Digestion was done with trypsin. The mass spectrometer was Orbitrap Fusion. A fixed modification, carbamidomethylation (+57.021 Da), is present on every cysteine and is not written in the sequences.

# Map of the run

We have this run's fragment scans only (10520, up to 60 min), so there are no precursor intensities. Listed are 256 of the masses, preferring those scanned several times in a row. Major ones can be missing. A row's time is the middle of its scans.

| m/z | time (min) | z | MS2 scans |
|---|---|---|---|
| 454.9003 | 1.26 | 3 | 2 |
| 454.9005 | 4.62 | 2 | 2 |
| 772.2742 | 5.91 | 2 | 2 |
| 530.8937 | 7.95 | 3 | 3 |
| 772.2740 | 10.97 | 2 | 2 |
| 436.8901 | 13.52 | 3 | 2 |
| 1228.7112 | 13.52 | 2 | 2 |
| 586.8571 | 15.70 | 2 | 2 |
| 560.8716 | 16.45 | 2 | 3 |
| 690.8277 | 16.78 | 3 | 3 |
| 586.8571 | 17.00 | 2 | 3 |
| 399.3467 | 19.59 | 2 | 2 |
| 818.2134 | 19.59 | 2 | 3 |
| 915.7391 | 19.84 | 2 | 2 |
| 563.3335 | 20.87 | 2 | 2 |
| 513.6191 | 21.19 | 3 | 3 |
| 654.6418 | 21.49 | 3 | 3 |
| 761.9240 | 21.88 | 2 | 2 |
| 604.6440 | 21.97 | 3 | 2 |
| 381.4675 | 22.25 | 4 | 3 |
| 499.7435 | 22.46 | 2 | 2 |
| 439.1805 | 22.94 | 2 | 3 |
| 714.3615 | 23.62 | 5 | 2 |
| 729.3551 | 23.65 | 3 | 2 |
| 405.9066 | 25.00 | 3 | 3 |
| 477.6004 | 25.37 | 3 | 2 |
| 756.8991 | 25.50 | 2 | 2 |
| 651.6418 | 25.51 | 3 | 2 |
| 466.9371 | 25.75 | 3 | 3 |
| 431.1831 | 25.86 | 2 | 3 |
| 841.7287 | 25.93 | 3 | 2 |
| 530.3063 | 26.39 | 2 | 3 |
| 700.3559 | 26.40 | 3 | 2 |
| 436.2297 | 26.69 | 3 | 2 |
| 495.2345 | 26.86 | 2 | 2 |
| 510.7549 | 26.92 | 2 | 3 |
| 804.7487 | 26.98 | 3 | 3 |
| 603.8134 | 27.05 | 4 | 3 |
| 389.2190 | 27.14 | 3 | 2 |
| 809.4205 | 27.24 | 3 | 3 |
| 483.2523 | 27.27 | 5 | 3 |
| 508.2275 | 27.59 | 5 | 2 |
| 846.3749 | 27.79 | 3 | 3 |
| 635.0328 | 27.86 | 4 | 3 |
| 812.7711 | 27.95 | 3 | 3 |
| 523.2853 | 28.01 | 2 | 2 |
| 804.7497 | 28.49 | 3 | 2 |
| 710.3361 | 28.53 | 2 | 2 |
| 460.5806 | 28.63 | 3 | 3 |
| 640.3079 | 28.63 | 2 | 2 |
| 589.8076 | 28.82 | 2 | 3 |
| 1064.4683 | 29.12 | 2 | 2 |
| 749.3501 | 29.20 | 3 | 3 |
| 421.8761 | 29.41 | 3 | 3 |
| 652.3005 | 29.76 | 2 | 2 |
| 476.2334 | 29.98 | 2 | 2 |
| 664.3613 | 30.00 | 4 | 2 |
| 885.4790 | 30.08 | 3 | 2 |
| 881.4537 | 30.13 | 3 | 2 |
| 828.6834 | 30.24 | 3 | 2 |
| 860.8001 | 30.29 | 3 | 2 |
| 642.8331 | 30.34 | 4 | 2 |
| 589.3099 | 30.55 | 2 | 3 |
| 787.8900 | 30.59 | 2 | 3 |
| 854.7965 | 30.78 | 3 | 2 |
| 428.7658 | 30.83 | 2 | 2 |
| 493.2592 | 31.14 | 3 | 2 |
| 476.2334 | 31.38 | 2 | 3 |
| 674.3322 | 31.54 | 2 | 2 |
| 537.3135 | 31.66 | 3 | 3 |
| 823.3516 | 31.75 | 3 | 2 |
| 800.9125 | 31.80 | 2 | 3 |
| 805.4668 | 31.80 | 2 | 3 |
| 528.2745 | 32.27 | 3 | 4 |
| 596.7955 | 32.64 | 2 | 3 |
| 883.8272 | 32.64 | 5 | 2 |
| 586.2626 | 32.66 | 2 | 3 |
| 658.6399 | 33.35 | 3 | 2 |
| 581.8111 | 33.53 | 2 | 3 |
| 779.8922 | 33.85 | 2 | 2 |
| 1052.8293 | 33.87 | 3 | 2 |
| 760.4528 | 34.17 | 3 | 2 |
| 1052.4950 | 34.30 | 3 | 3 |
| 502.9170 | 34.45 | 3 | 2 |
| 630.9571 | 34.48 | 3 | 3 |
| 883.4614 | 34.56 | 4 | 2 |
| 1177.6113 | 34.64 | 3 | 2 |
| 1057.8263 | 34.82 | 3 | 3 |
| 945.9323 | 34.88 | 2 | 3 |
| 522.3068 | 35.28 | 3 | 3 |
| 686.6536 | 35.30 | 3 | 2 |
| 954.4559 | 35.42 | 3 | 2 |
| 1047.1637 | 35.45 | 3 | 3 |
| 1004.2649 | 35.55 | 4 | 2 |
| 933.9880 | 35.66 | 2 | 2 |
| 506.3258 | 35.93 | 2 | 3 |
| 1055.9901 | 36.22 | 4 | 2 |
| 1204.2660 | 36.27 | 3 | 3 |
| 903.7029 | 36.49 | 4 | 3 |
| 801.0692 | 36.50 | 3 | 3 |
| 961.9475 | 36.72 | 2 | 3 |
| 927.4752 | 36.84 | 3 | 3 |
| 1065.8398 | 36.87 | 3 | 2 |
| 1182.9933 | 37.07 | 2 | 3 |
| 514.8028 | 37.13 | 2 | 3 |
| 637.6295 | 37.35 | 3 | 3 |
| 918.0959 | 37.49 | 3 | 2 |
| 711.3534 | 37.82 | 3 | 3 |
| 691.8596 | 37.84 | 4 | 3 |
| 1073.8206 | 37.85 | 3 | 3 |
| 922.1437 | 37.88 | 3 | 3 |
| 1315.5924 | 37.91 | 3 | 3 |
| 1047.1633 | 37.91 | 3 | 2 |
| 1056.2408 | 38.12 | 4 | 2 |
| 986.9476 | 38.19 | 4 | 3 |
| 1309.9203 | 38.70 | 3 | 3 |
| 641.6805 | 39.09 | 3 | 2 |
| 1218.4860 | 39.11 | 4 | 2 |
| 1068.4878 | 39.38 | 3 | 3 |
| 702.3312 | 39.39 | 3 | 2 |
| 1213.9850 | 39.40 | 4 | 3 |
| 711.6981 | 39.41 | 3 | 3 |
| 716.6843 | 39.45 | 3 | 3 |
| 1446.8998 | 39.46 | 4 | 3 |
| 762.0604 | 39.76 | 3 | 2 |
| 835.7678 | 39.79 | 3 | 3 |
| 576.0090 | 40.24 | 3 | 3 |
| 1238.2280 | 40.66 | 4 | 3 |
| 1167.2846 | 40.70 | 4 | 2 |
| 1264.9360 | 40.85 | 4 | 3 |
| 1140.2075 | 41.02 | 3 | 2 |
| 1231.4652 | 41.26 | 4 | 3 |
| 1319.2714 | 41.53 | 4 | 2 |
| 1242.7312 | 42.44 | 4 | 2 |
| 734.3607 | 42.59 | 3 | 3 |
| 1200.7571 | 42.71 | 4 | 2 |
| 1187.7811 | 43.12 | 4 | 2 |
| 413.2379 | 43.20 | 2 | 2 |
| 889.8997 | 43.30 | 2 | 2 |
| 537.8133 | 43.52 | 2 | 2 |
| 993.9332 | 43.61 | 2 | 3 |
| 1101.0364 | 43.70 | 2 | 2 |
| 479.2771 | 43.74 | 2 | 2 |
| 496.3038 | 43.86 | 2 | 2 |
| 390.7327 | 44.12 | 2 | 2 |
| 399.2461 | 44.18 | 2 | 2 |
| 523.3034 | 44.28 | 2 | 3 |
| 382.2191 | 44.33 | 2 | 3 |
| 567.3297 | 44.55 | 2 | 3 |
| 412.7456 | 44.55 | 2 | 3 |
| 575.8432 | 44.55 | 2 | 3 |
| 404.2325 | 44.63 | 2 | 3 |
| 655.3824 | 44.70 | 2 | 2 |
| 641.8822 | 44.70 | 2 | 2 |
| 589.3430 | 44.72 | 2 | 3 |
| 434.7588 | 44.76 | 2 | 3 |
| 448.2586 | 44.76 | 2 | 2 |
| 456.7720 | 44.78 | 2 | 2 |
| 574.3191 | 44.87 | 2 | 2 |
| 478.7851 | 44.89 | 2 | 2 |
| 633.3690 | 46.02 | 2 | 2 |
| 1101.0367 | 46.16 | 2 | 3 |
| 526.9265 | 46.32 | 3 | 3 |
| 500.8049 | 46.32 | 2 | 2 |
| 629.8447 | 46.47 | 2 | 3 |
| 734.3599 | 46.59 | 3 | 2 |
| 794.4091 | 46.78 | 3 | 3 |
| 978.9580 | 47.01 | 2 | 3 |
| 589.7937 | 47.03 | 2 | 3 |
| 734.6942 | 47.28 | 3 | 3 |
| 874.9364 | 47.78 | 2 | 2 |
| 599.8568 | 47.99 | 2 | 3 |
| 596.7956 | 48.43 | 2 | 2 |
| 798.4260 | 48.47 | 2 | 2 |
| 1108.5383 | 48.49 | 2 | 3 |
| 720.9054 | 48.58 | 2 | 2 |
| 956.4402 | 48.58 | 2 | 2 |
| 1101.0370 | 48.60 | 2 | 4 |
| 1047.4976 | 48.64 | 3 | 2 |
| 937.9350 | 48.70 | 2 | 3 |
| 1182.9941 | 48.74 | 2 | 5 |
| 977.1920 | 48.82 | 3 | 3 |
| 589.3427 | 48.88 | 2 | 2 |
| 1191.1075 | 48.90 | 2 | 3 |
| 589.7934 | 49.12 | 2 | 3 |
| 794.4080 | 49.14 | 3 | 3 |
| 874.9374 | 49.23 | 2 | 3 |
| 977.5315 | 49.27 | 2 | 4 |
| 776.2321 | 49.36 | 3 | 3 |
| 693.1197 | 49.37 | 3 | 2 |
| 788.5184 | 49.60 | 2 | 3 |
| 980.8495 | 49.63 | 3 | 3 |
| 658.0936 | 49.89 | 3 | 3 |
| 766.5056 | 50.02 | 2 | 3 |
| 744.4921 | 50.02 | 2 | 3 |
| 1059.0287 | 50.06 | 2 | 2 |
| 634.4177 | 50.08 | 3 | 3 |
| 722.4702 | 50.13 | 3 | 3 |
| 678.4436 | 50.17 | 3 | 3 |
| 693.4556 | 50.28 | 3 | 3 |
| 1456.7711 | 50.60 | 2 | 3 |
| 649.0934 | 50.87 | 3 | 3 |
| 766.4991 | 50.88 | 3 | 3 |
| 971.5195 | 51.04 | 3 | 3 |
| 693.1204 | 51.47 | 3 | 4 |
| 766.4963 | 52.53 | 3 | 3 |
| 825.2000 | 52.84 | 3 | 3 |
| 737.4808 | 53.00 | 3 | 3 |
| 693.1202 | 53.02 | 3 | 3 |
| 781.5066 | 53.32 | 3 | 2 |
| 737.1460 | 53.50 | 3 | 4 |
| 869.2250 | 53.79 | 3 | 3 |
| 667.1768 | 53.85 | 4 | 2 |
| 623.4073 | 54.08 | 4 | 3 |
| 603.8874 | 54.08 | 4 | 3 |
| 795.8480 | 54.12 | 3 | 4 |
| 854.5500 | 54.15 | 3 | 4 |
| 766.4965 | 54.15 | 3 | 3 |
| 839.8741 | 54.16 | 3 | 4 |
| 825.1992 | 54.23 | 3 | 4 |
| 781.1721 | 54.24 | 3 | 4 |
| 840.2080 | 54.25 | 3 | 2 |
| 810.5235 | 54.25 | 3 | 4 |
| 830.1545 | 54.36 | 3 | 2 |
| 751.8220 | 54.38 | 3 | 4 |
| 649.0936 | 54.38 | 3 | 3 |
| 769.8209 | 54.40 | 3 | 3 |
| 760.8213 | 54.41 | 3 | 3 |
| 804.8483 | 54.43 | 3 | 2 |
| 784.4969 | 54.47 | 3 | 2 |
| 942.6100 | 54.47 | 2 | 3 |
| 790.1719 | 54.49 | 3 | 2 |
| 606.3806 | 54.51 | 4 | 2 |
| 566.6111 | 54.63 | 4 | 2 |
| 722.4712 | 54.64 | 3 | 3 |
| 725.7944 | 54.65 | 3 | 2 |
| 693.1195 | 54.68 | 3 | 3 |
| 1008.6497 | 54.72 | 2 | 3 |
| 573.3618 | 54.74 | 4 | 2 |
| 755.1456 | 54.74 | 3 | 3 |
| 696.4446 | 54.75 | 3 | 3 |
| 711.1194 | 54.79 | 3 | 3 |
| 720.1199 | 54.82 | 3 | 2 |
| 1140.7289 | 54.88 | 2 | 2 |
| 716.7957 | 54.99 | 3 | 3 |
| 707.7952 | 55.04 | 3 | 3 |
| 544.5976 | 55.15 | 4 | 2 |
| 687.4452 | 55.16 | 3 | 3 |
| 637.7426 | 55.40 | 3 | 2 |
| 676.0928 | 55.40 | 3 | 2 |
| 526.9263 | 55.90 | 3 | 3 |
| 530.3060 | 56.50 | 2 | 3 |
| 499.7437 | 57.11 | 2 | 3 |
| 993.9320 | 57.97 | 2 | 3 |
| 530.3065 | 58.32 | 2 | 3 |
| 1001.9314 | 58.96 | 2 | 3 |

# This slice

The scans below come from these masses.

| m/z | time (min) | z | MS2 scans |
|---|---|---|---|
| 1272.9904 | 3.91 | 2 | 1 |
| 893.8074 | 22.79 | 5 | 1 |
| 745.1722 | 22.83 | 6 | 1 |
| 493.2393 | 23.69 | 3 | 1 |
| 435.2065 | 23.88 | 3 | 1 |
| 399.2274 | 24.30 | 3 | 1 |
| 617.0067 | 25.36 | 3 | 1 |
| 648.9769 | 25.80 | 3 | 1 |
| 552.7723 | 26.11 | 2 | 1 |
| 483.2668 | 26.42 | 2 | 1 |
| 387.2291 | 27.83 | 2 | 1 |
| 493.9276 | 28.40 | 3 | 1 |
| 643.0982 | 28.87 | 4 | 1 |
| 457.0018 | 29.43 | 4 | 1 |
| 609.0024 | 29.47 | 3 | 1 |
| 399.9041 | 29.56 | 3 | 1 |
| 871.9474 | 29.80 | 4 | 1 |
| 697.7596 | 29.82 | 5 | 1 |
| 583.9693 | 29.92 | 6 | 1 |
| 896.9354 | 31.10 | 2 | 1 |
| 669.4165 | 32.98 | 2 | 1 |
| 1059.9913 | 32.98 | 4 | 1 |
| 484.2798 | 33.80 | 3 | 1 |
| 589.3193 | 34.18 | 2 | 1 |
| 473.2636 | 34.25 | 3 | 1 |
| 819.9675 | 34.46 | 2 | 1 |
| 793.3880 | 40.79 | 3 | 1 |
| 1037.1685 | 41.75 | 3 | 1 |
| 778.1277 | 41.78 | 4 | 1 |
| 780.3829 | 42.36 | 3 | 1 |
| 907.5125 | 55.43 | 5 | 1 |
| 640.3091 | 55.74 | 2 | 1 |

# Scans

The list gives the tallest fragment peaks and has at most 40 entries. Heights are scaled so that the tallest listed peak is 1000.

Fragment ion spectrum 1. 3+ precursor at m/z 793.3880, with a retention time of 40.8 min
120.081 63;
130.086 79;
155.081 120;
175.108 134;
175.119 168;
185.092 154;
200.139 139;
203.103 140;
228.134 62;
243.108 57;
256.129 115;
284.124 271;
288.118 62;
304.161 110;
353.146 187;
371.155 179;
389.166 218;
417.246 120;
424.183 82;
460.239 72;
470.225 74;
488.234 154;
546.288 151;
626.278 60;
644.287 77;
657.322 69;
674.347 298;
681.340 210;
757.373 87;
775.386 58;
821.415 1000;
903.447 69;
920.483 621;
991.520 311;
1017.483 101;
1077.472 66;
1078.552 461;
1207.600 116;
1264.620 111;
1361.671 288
Peak labels: 175.119 (y1) | 304.161 (y2) | 417.246 (y3) | 546.288 (y4) | 674.347 (y5) | 821.415 (y6) | 920.483 (y7) | 991.520 (y8) | 1078.552 (y9) | 1207.600 (y10) | 1264.620 (y11) | 1361.671 (y12) | 681.340 (y12++) | 203.103 (b2) | 389.166 (b4) | 488.234 (b5) | 775.386 (b8) | 903.447 (b9) | 1017.483 (b10) | 657.322 (y5-NH3) | 185.092 (b2-H2O) | 256.129 (b3-H2O) | 371.155 (b4-H2O) | 470.225 (b5-H2O) | 644.287 (b7-H2O) | 757.373 (b8-H2O) | 175.108 (a2) | 460.239 (a5) | 155.081 (internal PG) | 243.108 (internal QN) | 284.124 (internal PGE) | 288.118 (internal TAD) | 120.081 (immonium F)
Best hit: TTADVSSLQNPGESAVFQELER
Probability correct: 99%

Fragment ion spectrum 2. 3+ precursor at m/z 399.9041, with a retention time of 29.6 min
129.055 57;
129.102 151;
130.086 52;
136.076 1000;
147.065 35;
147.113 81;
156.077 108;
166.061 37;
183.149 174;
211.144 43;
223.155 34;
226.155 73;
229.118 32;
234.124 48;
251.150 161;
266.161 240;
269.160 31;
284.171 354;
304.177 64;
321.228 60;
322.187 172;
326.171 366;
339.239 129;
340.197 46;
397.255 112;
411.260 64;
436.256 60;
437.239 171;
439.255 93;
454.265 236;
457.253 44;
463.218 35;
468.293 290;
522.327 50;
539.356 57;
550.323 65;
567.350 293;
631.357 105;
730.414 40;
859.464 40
Peak labels: 147.113 (y1) | 284.171 (y2) | 397.255 (y3) | 468.293 (y4) | 631.357 (y5) | 859.464 (y7) | 226.155 (b2) | 339.239 (b3) | 454.265 (b4) | 567.350 (b5) | 730.414 (b6) | 129.102 (y1-H2O) | 130.086 (y1-NH3) | 266.161 (y2-H2O) | 321.228 (b3-H2O) | 436.256 (b4-H2O) | 437.239 (b4-NH3) | 550.323 (b5-NH3) | 539.356 (a5) | 183.149 (internal PL-CO) | 211.144 (internal PL) | 223.155 (internal LH-CO) | 229.118 (internal LD) | 251.150 (internal LH) | 322.187 (internal ALH) | 326.171 (internal PLD) | 439.255 (internal PLDL) | 463.218 (internal DLYA) | 136.076 (immonium Y)
Best hit: KPLDLYALHK
Probability correct: 99%

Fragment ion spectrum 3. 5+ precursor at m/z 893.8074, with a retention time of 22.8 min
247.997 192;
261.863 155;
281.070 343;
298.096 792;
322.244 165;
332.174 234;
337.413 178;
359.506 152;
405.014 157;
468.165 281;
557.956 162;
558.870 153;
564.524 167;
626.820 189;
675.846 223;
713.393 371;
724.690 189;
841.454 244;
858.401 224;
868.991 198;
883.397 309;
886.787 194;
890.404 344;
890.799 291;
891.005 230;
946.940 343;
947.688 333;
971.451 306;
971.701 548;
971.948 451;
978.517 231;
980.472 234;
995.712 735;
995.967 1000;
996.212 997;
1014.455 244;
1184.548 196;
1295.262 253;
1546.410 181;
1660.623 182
Peak labels: 713.393 (y6) | 841.454 (y7) | 978.517 (y8) | 626.820 (y10++) | 298.096 (b2) | 468.165 (b4-H2O)
Best hit: CHSTPPPHDADSSHHNGTAEQDRKPPEEPHHHQPSKPER selected as M+1
Probability correct: 55%
Lower-ranked matches: something else, probability 45%

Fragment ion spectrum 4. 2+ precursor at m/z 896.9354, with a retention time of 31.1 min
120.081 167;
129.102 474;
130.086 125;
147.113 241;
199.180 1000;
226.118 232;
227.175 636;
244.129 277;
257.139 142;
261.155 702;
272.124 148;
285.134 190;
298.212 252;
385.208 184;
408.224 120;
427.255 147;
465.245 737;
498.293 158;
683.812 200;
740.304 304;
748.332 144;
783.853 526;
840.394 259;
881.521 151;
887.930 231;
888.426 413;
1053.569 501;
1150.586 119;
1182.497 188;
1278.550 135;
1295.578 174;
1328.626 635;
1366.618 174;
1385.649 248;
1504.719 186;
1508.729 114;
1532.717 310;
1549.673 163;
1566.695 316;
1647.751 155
Peak labels: 1150.586 (y11) | 1508.729 (y14) | 285.134 (b2) | 257.139 (a2) | 887.930 (parent-H2O++) | 888.426 (parent-NH3++) | 120.081 (immonium F)
Best hit: HFDKDGNGFISSAELR
Probability correct: 60%
Lower-ranked matches: something else, probability 40%

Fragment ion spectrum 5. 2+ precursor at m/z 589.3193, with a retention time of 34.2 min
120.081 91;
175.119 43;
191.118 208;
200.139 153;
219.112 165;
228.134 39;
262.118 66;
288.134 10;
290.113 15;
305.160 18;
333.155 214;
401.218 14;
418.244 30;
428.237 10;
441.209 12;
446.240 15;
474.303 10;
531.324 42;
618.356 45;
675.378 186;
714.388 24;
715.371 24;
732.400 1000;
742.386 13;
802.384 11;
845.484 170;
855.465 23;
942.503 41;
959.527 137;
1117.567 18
Peak labels: 175.119 (y1) | 474.303 (y4) | 531.324 (y5) | 618.356 (y6) | 675.378 (y7) | 732.400 (y8) | 845.484 (y9) | 959.527 (y10) | 219.112 (b2) | 333.155 (b3) | 446.240 (b4) | 714.388 (y8-H2O) | 715.371 (y8-NH3) | 942.503 (y10-NH3) | 191.118 (a2) | 305.160 (a3) | 418.244 (a4) | 200.139 (internal NI-CO) | 228.134 (internal NI) | 262.118 (internal FN) | 120.081 (immonium F)
Best hit: AFNIGGSGSIVR
Probability correct: 99%

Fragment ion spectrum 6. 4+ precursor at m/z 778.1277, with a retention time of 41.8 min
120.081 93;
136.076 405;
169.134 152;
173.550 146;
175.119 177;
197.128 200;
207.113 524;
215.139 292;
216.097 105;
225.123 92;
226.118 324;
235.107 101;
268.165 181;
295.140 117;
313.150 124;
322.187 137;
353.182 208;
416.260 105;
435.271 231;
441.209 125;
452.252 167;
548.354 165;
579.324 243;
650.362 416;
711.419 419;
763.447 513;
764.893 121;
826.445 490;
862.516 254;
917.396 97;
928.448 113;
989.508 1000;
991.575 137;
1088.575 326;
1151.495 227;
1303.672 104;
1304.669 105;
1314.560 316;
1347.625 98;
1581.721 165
Peak labels: 175.119 (y1) | 322.187 (y2) | 435.271 (y3) | 548.354 (y4) | 711.419 (y5) | 826.445 (y6) | 989.508 (y7) | 1088.575 (y8) | 1303.672 (y10) | 764.893 (y12++) | 235.107 (b2) | 1151.495 (b10) | 1314.560 (b11) | 1581.721 (b14) | 207.113 (a2) | 169.134 (internal PV-CO) | 197.128 (internal PV) | 216.097 (internal QS) | 226.118 (internal PQ) | 268.165 (internal PVA) | 295.140 (internal PQS-H2O) | 313.150 (internal PQS) | 441.209 (internal PQSQ) | 120.081 (immonium F) | 136.076 (immonium Y) | 1304.669 (y10 iso1)
Best hit: SFGTEDRETQYPVAPQSQVYDYILFR
Probability correct: 99%

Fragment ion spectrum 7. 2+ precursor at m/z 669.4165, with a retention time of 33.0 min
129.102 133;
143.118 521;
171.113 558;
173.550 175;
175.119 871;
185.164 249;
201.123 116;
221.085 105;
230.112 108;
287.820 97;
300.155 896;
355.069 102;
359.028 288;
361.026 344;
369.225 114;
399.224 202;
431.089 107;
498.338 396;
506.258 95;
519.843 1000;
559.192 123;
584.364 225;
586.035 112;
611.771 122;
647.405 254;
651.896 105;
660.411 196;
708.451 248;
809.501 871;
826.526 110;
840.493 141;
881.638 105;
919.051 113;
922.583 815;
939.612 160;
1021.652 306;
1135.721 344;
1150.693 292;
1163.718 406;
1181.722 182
Peak labels: 175.119 (y1) | 498.338 (y4) | 826.526 (y7) | 939.612 (y8) | 519.843 (y9++) | 584.364 (y10++) | 171.113 (b2) | 300.155 (b3) | 399.224 (b4) | 840.493 (b8) | 1163.718 (b11) | 708.451 (y6-NH3) | 809.501 (y7-NH3) | 922.583 (y8-NH3) | 1021.652 (y9-NH3) | 1150.693 (y10-NH3) | 143.118 (a2) | 1135.721 (a11) | 660.411 (parent-H2O++)
Best hit: AVEVLTARPILR
Probability correct: 99%

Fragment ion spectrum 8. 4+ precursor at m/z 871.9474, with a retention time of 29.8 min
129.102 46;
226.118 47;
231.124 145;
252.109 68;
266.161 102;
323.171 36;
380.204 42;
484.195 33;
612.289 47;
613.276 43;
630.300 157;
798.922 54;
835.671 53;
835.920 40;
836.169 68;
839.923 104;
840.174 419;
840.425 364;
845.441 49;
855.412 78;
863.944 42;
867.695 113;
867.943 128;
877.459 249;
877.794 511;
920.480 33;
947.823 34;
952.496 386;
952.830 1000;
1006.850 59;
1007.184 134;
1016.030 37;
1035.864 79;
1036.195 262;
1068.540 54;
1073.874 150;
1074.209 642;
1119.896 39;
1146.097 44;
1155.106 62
Peak labels: 877.459 (y23+++) | 952.496 (y25+++) | 1006.850 (y26+++) | 1035.864 (y27+++) | 1073.874 (y28+++) | 839.923 (y29++++) | 266.161 (b2) | 380.204 (b3) | 630.300 (b5) | 855.412 (b7) | 1016.030 (y18-NH3++) | 1146.097 (y20-NH3++) | 612.289 (b5-H2O) | 613.276 (b5-NH3) | 867.695 (parent-NH3++++) | 323.171 (internal PQP) | 867.943 (parent-NH3++++ iso1) | 877.794 (y23+++ iso1) | 952.830 (y25+++ iso1) | 1007.184 (y26+++ iso1) | 1036.195 (y27+++ iso1)
Best hit: KHNSYPQPPQPYPAQRPPGPRYPPYTTPPR
Probability correct: 60%
Lower-ranked matches: something else, probability 40%

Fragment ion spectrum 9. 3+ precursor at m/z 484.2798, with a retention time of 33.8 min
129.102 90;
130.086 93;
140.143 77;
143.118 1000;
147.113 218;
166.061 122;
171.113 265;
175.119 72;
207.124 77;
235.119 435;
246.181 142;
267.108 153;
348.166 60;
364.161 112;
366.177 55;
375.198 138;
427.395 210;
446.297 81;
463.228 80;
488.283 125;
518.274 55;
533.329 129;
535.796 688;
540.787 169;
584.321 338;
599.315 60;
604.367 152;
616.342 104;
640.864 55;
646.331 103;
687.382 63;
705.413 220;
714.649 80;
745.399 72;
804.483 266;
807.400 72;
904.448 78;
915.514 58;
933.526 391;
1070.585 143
Peak labels: 147.113 (y1) | 246.181 (y2) | 446.297 (y4) | 533.329 (y5) | 604.367 (y6) | 705.413 (y7) | 804.483 (y8) | 933.526 (y9) | 1070.585 (y10) | 535.796 (y10++) | 584.321 (y11++) | 640.864 (y12++) | 171.113 (b2) | 129.102 (y1-H2O) | 130.086 (y1-NH3) | 915.514 (y9-H2O) | 143.118 (a2) | 207.124 (internal PH-CO) | 235.119 (internal PH) | 267.108 (internal HE) | 348.166 (internal HEV-H2O) | 364.161 (internal PHE) | 366.177 (internal HEV) | 463.228 (internal PHEV)
Best hit: GLLPHEVTASSLVK
Probability correct: 99%

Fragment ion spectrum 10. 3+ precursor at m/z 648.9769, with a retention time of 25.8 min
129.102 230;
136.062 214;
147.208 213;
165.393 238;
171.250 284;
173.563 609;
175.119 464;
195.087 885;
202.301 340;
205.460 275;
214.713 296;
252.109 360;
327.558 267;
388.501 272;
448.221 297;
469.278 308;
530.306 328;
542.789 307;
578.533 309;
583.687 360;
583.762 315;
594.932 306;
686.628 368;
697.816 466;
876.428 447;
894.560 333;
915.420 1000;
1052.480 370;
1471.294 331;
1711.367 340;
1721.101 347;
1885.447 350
Peak labels: 175.119 (y1) | 915.420 (y9) | 1052.480 (y10) | 697.816 (y14++) | 195.087 (b2) | 252.109 (b3)
Best hit: GHGLVSPGSTHSTSSGFSSR
Probability correct: 90%

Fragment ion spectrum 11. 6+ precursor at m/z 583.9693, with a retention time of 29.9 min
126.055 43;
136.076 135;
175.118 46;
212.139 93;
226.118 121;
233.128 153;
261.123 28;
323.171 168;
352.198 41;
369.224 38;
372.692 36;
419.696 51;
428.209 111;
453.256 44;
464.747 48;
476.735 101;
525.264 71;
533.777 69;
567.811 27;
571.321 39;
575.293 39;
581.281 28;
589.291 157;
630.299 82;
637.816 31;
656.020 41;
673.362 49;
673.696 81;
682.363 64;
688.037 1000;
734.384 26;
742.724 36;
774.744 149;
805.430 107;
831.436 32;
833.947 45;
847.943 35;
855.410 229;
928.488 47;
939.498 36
Peak labels: 175.118 (y1) | 369.224 (y3) | 571.321 (y5) | 734.384 (y6) | 831.436 (y7) | 928.488 (y8) | 464.747 (y8++) | 805.430 (y14++) | 688.037 (y18+++) | 774.744 (y20+++) | 630.299 (b5) | 855.410 (b7) | 428.209 (b7++) | 476.735 (b8++) | 525.264 (b9++) | 589.291 (b10++) | 637.816 (b11++) | 352.198 (y3-NH3) | 419.696 (b7-NH3++) | 226.118 (internal PQ) | 233.128 (internal YP-CO) | 261.123 (internal YP) | 323.171 (internal PQP) | 453.256 (internal PAQR) | 682.363 (internal PPGPR[Methyl]Y) | 136.076 (immonium Y)
Best hit: KHNSYPQPPQPYPAQRPPGPR[Methyl]YPPYTTPPR
Probability correct: 35%
Lower-ranked matches: something else, probability 65%

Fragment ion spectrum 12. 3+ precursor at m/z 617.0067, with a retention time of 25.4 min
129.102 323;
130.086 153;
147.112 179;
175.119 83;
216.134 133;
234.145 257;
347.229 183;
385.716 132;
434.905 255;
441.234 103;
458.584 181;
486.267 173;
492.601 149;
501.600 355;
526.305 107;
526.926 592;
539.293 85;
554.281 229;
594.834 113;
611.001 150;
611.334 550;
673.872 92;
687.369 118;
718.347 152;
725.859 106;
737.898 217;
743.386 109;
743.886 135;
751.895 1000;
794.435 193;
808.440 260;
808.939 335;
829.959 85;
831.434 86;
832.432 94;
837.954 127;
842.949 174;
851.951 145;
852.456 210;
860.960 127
Peak labels: 147.112 (y1) | 234.145 (y2) | 347.229 (y3) | 486.267 (b4) | 385.716 (b6++) | 526.305 (b9++) | 594.834 (b10++) | 687.369 (b12++) | 751.895 (b13++) | 808.440 (b14++) | 851.951 (b15++) | 129.102 (y1-H2O) | 130.086 (y1-NH3) | 216.134 (y2-H2O) | 737.898 (y13-H2O++) | 837.954 (y15-H2O++) | 743.386 (b13-NH3++) | 842.949 (b15-H2O++) | 611.001 (parent-H2O+++) | 611.334 (parent-NH3+++) | 743.886 (b13-NH3++ iso1) | 808.939 (b14++ iso1) | 852.456 (b15++ iso1)
Best hit: RLSEQRPALHNAELSK
Probability correct: 99%

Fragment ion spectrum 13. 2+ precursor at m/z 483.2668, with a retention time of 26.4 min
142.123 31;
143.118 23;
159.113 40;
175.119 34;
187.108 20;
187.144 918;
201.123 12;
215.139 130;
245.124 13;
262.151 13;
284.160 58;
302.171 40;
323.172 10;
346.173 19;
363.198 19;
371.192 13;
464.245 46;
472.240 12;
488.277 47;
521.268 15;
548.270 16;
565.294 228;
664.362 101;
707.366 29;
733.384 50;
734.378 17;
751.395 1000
Peak labels: 175.119 (y1) | 262.151 (y2) | 363.198 (y3) | 464.245 (y4) | 565.294 (y5) | 664.362 (y6) | 751.395 (y7) | 215.139 (b2) | 302.171 (b3) | 245.124 (y2-NH3) | 346.173 (y3-NH3) | 548.270 (y5-NH3) | 733.384 (y7-H2O) | 284.160 (b3-H2O) | 187.144 (a2) | 159.113 (internal SV-CO) | 187.108 (internal SV) | 201.123 (internal IS)
Best hit: TISVTTTSR
Probability correct: 99%

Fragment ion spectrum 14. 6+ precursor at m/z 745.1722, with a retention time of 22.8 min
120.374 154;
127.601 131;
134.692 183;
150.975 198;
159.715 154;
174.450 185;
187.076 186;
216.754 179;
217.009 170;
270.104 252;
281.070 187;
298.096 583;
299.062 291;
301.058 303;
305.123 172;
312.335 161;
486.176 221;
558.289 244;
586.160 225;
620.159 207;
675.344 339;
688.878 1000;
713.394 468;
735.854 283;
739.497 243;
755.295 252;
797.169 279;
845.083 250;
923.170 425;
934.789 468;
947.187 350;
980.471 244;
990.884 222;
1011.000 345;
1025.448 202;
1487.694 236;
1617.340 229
Peak labels: 713.394 (y6) | 558.289 (y9++) | 675.344 (y11++) | 934.789 (y24+++) | 980.471 (y25+++) | 298.096 (b2) | 486.176 (b4) | 270.104 (a2)
Best hit: CHSTPPPHDADSSHHN[Deamidated]GTAEQDRKPPEEPHHHQPSKPER selected as M+1
Probability correct: 55%
Lower-ranked matches: something else, probability 45%

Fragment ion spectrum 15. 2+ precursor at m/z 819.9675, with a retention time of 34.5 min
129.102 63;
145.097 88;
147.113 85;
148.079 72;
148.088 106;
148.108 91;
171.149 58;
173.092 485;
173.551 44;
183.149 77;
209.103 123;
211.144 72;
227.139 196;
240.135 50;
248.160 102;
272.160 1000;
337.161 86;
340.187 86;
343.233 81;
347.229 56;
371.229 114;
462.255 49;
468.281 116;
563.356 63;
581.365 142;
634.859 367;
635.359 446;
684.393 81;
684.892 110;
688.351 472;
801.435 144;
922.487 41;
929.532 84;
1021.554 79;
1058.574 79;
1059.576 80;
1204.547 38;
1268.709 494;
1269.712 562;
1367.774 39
Peak labels: 147.113 (y1) | 248.160 (y2) | 347.229 (y3) | 462.255 (y4) | 688.351 (y6) | 801.435 (y7) | 929.532 (y8) | 1058.574 (y9) | 1268.709 (y11) | 634.859 (y11++) | 1367.774 (y12) | 684.393 (y12++) | 173.092 (b2) | 272.160 (b3) | 371.229 (b4) | 468.281 (b5) | 581.365 (b6) | 129.102 (y1-H2O) | 563.356 (b6-H2O) | 145.097 (a2) | 343.233 (a4) | 183.149 (internal PL-CO) | 211.144 (internal PL) | 340.187 (internal PLE) | 635.359 (y11++ iso1) | 684.892 (y12++ iso1) | 1059.576 (y9 iso1) | 1269.712 (y11 iso1)
Best hit: TAVVPLEKLPEDVTK
Probability correct: 99%

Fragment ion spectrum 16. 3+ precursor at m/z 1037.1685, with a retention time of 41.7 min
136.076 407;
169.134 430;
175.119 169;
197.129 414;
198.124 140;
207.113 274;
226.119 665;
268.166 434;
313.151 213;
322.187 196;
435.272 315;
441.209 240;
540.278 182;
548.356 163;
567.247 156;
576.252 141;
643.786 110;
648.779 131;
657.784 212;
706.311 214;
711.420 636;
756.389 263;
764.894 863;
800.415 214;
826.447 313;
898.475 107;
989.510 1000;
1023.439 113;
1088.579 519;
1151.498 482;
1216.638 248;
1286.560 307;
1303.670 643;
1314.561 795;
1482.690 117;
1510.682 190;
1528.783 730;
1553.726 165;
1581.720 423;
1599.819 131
Same neutral mass as scan 6, in a different charge state and at about the same time. The peaks in common include that scan's y3, y4, y5, y6, y7, y8, y10 and y12++.
Peak labels: 175.119 (y1) | 322.187 (y2) | 435.272 (y3) | 548.356 (y4) | 711.420 (y5) | 826.447 (y6) | 989.510 (y7) | 1088.579 (y8) | 1216.638 (y9) | 1303.670 (y10) | 1528.783 (y12) | 764.894 (y12++) | 1599.819 (y13) | 800.415 (y13++) | 898.475 (y15++) | 1023.439 (b9) | 1151.498 (b10) | 576.252 (b10++) | 1314.561 (b11) | 657.784 (b11++) | 706.311 (b12++) | 1510.682 (b13) | 1581.720 (b14) | 567.247 (b10-H2O++) | 648.779 (b11-H2O++) | 207.113 (a2) | 1286.560 (a11) | 1482.690 (a13) | 1553.726 (a14) | 169.134 (internal PV-CO) | 197.129 (internal PV) | 198.124 (internal PQ-CO) | 226.119 (internal PQ) | 268.166 (internal PVA) | 313.151 (internal PQS) | 441.209 (internal PQSQ) | 540.278 (internal PQSQV) | 136.076 (immonium Y)
Best hit: SFGTEDRETQYPVAPQSQVYDYILFR
Probability correct: 99%

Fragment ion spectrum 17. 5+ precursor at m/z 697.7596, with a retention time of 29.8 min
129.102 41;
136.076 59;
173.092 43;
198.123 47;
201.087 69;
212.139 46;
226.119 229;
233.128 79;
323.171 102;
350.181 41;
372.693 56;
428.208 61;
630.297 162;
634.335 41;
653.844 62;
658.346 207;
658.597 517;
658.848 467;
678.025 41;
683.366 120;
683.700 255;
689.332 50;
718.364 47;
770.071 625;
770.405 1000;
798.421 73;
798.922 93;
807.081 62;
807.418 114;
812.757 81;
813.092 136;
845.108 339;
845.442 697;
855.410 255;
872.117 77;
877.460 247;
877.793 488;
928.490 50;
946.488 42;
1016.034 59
Peak labels: 928.490 (y8) | 798.421 (y14++) | 683.366 (y18+++) | 770.071 (y20+++) | 812.757 (y21+++) | 845.108 (y22+++) | 877.460 (y23+++) | 630.297 (b5) | 855.410 (b7) | 428.208 (b7++) | 1016.034 (y18-NH3++) | 323.171 (internal PQP) | 136.076 (immonium Y) | 683.700 (y18+++ iso1) | 770.405 (y20+++ iso1) | 798.922 (y14++ iso1) | 813.092 (y21+++ iso1) | 845.442 (y22+++ iso1) | 877.793 (y23+++ iso1)
Best hit: KHNSYPQPPQPYPAQRPPGPRYPPYTTPPR
Probability correct: 90%

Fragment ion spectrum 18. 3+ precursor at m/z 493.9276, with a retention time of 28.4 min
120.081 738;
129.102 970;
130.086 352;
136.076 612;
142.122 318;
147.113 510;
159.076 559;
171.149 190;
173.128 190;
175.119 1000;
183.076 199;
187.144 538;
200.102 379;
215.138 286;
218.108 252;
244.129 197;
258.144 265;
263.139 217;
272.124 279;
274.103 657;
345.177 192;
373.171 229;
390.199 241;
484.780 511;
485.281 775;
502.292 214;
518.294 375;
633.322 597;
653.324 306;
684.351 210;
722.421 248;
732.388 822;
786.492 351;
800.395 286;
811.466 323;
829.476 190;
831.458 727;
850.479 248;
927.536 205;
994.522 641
Peak labels: 147.113 (y1) | 390.199 (y3) | 518.294 (y4) | 633.322 (y5) | 732.388 (y6) | 831.458 (y7) | 994.522 (y8) | 215.138 (b2) | 129.102 (y1-H2O) | 130.086 (y1-NH3) | 258.144 (y2-H2O) | 373.171 (y3-NH3) | 187.144 (a2) | 272.124 (internal GDV) | 274.103 (internal TGD) | 136.076 (immonium Y)
Best hit: LTGDVYVVDKNEK
Probability correct: 99%

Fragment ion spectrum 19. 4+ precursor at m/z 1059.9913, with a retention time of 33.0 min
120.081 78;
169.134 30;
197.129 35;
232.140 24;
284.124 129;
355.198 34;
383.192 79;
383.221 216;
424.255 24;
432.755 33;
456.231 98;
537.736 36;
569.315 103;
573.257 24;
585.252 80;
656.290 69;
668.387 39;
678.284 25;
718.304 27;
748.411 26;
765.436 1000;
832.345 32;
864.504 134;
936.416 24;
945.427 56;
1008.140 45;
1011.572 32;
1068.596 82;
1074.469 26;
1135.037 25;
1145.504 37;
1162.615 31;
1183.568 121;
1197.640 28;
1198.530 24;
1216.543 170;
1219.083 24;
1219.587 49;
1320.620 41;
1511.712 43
Peak labels: 232.140 (y2) | 456.231 (y4) | 569.315 (y5) | 668.387 (y6) | 765.436 (y7) | 383.221 (y7++) | 864.504 (y8) | 432.755 (y8++) | 1011.572 (y9) | 1068.596 (y10) | 1197.640 (y11) | 1135.037 (y20++) | 1183.568 (y21++) | 1219.083 (y22++) | 718.304 (b7) | 832.345 (b8) | 945.427 (b9) | 1074.469 (b10) | 537.736 (b10++) | 1145.504 (b11) | 573.257 (b11++) | 1216.543 (b12) | 936.416 (b19++) | 748.411 (y7-NH3) | 1198.530 (b12-H2O) | 169.134 (internal VP-CO) | 197.129 (internal VP) | 284.124 (internal PGE) | 383.192 (internal PGEV) | 424.255 (internal PPTK) | 585.252 (internal PGEVSD) | 120.081 (immonium F) | 1219.587 (y22++ iso1)
Best hit: GSDSNKENIEAAPGEVSDAPPTKQDDEEEEGFVPVISHGR
Probability correct: 90%

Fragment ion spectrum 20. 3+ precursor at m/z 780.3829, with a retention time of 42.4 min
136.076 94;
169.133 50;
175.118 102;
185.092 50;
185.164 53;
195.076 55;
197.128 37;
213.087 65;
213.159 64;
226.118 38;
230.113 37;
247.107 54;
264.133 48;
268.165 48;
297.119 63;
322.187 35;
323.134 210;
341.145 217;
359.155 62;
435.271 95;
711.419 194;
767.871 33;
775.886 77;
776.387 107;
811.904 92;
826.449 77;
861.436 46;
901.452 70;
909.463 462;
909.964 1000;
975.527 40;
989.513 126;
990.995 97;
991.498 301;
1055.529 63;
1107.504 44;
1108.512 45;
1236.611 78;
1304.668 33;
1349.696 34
Peak labels: no assignments
Best hit: no peptide assigned

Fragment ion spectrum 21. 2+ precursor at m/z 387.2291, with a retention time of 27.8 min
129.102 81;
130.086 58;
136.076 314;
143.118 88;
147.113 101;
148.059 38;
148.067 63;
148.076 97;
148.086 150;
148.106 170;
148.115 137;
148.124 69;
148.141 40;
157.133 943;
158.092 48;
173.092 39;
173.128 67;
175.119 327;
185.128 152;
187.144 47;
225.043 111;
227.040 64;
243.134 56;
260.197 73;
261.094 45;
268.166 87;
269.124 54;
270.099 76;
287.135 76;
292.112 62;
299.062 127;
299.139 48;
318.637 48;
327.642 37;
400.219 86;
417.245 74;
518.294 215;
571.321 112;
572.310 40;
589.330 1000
Peak labels: 175.119 (y1) | 417.245 (y3) | 518.294 (y4) | 589.330 (y5) | 185.128 (b2) | 158.092 (y1-NH3) | 287.135 (y2-NH3) | 400.219 (y3-NH3) | 571.321 (y5-H2O) | 572.310 (y5-NH3) | 157.133 (a2) | 173.092 (internal AT) | 243.134 (internal LE)
Best hit: AIATLER
Probability correct: 70%
Lower-ranked matches: something else, probability 30%

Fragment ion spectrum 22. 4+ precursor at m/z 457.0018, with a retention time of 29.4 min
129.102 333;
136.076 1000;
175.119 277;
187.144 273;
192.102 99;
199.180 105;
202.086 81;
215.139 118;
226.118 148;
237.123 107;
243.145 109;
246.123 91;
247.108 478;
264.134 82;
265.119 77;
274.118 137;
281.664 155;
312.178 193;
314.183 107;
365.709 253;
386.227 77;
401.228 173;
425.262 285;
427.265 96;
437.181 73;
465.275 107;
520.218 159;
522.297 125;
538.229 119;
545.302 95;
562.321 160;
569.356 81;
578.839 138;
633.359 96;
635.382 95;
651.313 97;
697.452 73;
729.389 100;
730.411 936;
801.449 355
Peak labels: 175.119 (y1) | 312.178 (y2) | 425.262 (y3) | 562.321 (y4) | 281.664 (y4++) | 633.359 (y5) | 730.411 (y6) | 365.709 (y6++) | 801.449 (y7) | 401.228 (y7++) | 465.275 (y8++) | 522.297 (y9++) | 578.839 (y10++) | 386.227 (y10+++) | 635.382 (y11++) | 274.118 (b2-H2O) | 437.181 (b3-H2O) | 538.229 (b4-H2O) | 651.313 (b5-H2O) | 264.134 (a2) | 187.144 (internal TL-CO) | 215.139 (internal TL) | 237.123 (internal YT-CO) | 243.145 (internal NK) | 247.108 (internal YT-H2O) | 265.119 (internal YT) | 314.183 (internal NKA) | 427.265 (internal LNKA) | 136.076 (immonium Y)
Best hit: QYYTLLNKAPAHLHR
Probability correct: 99%

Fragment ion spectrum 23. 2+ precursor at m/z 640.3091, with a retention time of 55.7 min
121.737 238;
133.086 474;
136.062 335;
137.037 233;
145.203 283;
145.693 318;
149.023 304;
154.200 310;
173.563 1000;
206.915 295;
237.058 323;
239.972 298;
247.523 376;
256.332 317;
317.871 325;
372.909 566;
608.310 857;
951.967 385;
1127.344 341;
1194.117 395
Peak labels: 608.310 (y6)
Best hit: TPLSSGEASSTSR
Probability correct: 50%
Lower-ranked matches: something else, probability 50%

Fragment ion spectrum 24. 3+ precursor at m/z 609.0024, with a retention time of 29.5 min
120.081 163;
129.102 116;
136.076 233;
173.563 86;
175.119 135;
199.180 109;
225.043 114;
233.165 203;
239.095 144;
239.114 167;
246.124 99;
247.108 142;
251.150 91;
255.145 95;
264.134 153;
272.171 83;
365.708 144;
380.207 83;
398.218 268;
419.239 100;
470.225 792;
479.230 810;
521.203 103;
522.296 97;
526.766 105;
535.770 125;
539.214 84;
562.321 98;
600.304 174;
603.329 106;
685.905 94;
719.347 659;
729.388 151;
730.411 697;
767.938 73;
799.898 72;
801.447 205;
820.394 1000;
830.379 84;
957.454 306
The same neutral mass as scan 22, in a different charge state and at about the same time. Shared peaks include scan 22's y1, y4, y6, y6++, y7 and y9++.
Peak labels: 175.119 (y1) | 562.321 (y4) | 730.411 (y6) | 365.708 (y6++) | 801.447 (y7) | 522.296 (y9++) | 685.905 (y12++) | 539.214 (b4-NH3) | 264.134 (a2) | 603.329 (parent-NH3+++) | 419.239 (internal PAHL) | 136.076 (immonium Y)
Best hit: QYYTLLNKAPAHLHR
Probability correct: 90%

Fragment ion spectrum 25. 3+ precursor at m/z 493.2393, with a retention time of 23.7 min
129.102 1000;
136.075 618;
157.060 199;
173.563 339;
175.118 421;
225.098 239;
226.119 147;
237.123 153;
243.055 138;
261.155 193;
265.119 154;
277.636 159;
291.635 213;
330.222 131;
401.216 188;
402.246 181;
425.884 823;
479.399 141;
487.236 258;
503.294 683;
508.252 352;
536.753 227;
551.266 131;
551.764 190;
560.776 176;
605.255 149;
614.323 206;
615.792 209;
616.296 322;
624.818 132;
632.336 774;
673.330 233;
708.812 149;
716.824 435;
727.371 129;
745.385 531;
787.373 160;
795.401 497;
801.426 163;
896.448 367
Peak labels: 175.118 (y1) | 402.246 (y3) | 503.294 (y4) | 632.336 (y5) | 795.401 (y6) | 896.448 (y7) | 560.776 (y9++) | 624.818 (y10++) | 291.635 (b5++) | 614.323 (y5-H2O) | 508.252 (y8-H2O++) | 551.764 (y9-H2O++) | 673.330 (y11-H2O++) | 487.236 (parent-H2O+++) | 225.098 (internal SH) | 237.123 (internal TY-CO) | 265.119 (internal TY) | 136.075 (immonium Y)
Best hit: NDKSHTYETLNR
Probability correct: 99%

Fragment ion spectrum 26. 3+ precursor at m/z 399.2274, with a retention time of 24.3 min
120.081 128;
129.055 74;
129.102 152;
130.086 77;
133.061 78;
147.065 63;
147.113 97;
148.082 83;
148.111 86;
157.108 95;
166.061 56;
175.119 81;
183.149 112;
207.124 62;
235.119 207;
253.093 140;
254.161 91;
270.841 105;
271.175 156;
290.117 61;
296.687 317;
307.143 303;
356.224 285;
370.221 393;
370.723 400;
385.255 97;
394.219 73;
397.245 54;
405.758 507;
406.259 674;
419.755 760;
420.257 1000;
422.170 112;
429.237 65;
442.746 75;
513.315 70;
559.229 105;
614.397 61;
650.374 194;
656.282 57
Peak labels: 175.119 (y1) | 385.255 (y3) | 513.315 (y4) | 650.374 (y5) | 394.219 (y6++) | 442.746 (y7++) | 157.108 (y1-H2O) | 271.175 (y2-NH3)
Best hit: TPLPHHQPLR
Probability correct: 90%

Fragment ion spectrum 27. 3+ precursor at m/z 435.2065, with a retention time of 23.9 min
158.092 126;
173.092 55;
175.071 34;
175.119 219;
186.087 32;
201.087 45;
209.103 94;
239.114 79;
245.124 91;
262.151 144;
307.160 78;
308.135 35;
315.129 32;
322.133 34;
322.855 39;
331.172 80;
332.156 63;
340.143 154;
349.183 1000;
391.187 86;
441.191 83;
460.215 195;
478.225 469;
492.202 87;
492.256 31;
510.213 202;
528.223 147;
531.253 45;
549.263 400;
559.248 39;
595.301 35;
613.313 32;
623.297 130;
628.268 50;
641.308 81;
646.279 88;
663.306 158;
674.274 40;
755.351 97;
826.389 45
Peak labels: 175.119 (y1) | 262.151 (y2) | 349.183 (y3) | 478.225 (y4) | 549.263 (y5) | 663.306 (y6) | 332.156 (y6++) | 340.143 (b3) | 441.191 (b4) | 528.223 (b5) | 641.308 (b6) | 755.351 (b7) | 826.389 (b8) | 158.092 (y1-NH3) | 245.124 (y2-NH3) | 331.172 (y3-H2O) | 460.215 (y4-H2O) | 531.253 (y5-H2O) | 646.279 (y6-NH3) | 322.133 (b3-H2O) | 510.213 (b5-H2O) | 623.297 (b6-H2O) | 613.313 (a6) | 173.092 (internal AE-CO) | 175.071 (internal SS) | 186.087 (internal NA) | 201.087 (internal AE) | 209.103 (internal AH) | 239.114 (internal HT) | 315.129 (internal NAE)
Best hit: MAHTSLNAESSR
Probability correct: 99%

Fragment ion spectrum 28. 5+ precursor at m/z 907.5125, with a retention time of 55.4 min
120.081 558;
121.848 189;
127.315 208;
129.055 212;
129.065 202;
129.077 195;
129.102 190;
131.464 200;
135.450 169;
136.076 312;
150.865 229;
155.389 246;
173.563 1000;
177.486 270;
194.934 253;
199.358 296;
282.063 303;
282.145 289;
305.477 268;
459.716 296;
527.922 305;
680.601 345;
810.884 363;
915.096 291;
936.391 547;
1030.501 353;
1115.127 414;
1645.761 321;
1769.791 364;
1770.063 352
Peak labels: no assignments
Best hit: unidentified

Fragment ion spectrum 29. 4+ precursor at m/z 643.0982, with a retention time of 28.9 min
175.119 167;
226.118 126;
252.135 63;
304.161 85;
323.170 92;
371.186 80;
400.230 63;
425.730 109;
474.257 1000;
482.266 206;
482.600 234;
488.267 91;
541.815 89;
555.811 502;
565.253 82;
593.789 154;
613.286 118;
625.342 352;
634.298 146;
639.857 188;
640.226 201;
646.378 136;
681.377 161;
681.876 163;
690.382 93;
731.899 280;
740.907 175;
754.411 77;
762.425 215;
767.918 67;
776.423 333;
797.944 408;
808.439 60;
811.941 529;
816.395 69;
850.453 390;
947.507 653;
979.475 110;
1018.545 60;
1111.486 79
Peak labels: 175.119 (y1) | 400.230 (y3) | 625.342 (y5) | 850.453 (y7) | 425.730 (y7++) | 947.507 (y8) | 474.257 (y8++) | 1018.545 (y9) | 555.811 (b10++) | 639.857 (b12++) | 690.382 (b13++) | 740.907 (b14++) | 776.423 (b15++) | 811.941 (b16++) | 731.899 (b14-H2O++) | 226.118 (internal QP) | 323.170 (internal PPQ)
Best hit: RRQPVPGGYVPATTAAPPQPQPQR
Probability correct: 90%

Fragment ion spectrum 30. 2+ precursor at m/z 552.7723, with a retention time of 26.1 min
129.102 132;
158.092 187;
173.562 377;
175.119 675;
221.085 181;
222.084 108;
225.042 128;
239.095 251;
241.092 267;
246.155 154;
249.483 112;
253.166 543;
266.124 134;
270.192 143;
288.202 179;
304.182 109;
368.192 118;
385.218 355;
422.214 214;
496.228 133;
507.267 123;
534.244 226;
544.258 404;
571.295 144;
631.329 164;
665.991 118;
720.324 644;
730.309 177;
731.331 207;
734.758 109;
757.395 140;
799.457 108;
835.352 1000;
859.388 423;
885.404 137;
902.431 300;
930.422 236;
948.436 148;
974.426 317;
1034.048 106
Peak labels: 175.119 (y1) | 246.155 (y2) | 534.244 (y4) | 720.324 (y5) | 835.352 (y6) | 496.228 (y7++) | 270.192 (b2) | 385.218 (b3) | 571.295 (b4) | 731.331 (b5) | 859.388 (b6) | 930.422 (b7) | 158.092 (y1-NH3) | 974.426 (y7-NH3) | 253.166 (b2-NH3) | 368.192 (b3-NH3) | 902.431 (a7) | 544.258 (parent-NH3++)
Best hit: LRDWCQAR
Probability correct: 99%

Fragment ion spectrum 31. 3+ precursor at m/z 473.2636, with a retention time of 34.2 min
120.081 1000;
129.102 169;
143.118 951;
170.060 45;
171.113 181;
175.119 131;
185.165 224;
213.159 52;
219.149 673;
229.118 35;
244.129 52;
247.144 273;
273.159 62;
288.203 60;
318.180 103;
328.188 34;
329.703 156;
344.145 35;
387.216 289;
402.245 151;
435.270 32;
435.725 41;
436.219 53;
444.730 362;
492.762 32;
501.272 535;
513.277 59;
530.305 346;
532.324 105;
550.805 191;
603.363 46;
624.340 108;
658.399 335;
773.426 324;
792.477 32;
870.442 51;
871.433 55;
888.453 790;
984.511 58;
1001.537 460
Peak labels: 175.119 (y1) | 288.203 (y2) | 402.245 (y3) | 530.305 (y4) | 658.399 (y5) | 329.703 (y5++) | 773.426 (y6) | 387.216 (y6++) | 888.453 (y7) | 444.730 (y7++) | 1001.537 (y8) | 501.272 (y8++) | 550.805 (y9++) | 624.340 (y10++) | 171.113 (b2) | 318.180 (b3) | 513.277 (y4-NH3) | 870.442 (y7-H2O) | 871.433 (y7-NH3) | 435.725 (y7-H2O++) | 436.219 (y7-NH3++) | 984.511 (y8-NH3) | 492.762 (y8-NH3++) | 143.118 (a2) | 185.165 (internal VI-CO) | 213.159 (internal VI) | 219.149 (internal FV-CO) | 229.118 (internal ID) | 244.129 (internal DK) | 247.144 (internal FV) | 328.188 (internal VID) | 344.145 (internal IDD) | 120.081 (immonium F)
Best hit: GLFVIDDKQNLR
Probability correct: 99%

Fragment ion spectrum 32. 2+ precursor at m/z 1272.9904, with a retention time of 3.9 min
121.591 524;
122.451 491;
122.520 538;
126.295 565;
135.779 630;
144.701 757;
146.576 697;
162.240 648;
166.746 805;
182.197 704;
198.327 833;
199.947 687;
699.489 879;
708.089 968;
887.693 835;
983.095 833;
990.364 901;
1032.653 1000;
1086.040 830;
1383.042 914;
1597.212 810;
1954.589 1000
Peak labels: no assignments
Best hit: none found

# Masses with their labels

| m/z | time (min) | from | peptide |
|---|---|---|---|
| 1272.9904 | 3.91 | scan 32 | unassigned |
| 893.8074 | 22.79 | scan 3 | CHSTPPPHDADSSHHNGTAEQDRKPPEEPHHHQPSKPER selected as M+1 (uncertain) |
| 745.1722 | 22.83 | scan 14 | CHSTPPPHDADSSHHN[Deamidated]GTAEQDRKPPEEPHHHQPSKPER selected as M+1 (uncertain) |
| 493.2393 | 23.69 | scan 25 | NDKSHTYETLNR |
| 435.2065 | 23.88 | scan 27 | MAHTSLNAESSR |
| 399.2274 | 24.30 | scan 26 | TPLPHHQPLR |
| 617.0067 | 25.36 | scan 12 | RLSEQRPALHNAELSK |
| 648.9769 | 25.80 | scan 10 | GHGLVSPGSTHSTSSGFSSR |
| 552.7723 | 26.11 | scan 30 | LRDWCQAR |
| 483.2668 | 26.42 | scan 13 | TISVTTTSR |
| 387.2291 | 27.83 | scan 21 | AIATLER (uncertain) |
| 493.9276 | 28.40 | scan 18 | LTGDVYVVDKNEK |
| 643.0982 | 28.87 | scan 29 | RRQPVPGGYVPATTAAPPQPQPQR |
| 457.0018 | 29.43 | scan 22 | QYYTLLNKAPAHLHR |
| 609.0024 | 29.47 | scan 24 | QYYTLLNKAPAHLHR |
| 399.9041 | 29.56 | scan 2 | KPLDLYALHK |
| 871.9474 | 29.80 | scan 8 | KHNSYPQPPQPYPAQRPPGPRYPPYTTPPR (uncertain) |
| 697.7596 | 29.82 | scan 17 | KHNSYPQPPQPYPAQRPPGPRYPPYTTPPR |
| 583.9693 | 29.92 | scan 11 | KHNSYPQPPQPYPAQRPPGPR[Methyl]YPPYTTPPR (only a guess) |
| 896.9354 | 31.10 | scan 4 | HFDKDGNGFISSAELR (uncertain) |
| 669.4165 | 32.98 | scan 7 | AVEVLTARPILR |
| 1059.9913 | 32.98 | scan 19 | GSDSNKENIEAAPGEVSDAPPTKQDDEEEEGFVPVISHGR |
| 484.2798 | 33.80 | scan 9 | GLLPHEVTASSLVK |
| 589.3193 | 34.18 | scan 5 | AFNIGGSGSIVR |
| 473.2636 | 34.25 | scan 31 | GLFVIDDKQNLR |
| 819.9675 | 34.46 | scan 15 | TAVVPLEKLPEDVTK |
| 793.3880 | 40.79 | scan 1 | TTADVSSLQNPGESAVFQELER |
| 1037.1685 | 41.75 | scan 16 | SFGTEDRETQYPVAPQSQVYDYILFR |
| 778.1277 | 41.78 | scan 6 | SFGTEDRETQYPVAPQSQVYDYILFR |
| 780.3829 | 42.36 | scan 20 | unassigned |
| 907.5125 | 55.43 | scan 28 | unassigned |
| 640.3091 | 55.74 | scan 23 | TPLSSGEASSTSR (only a guess) |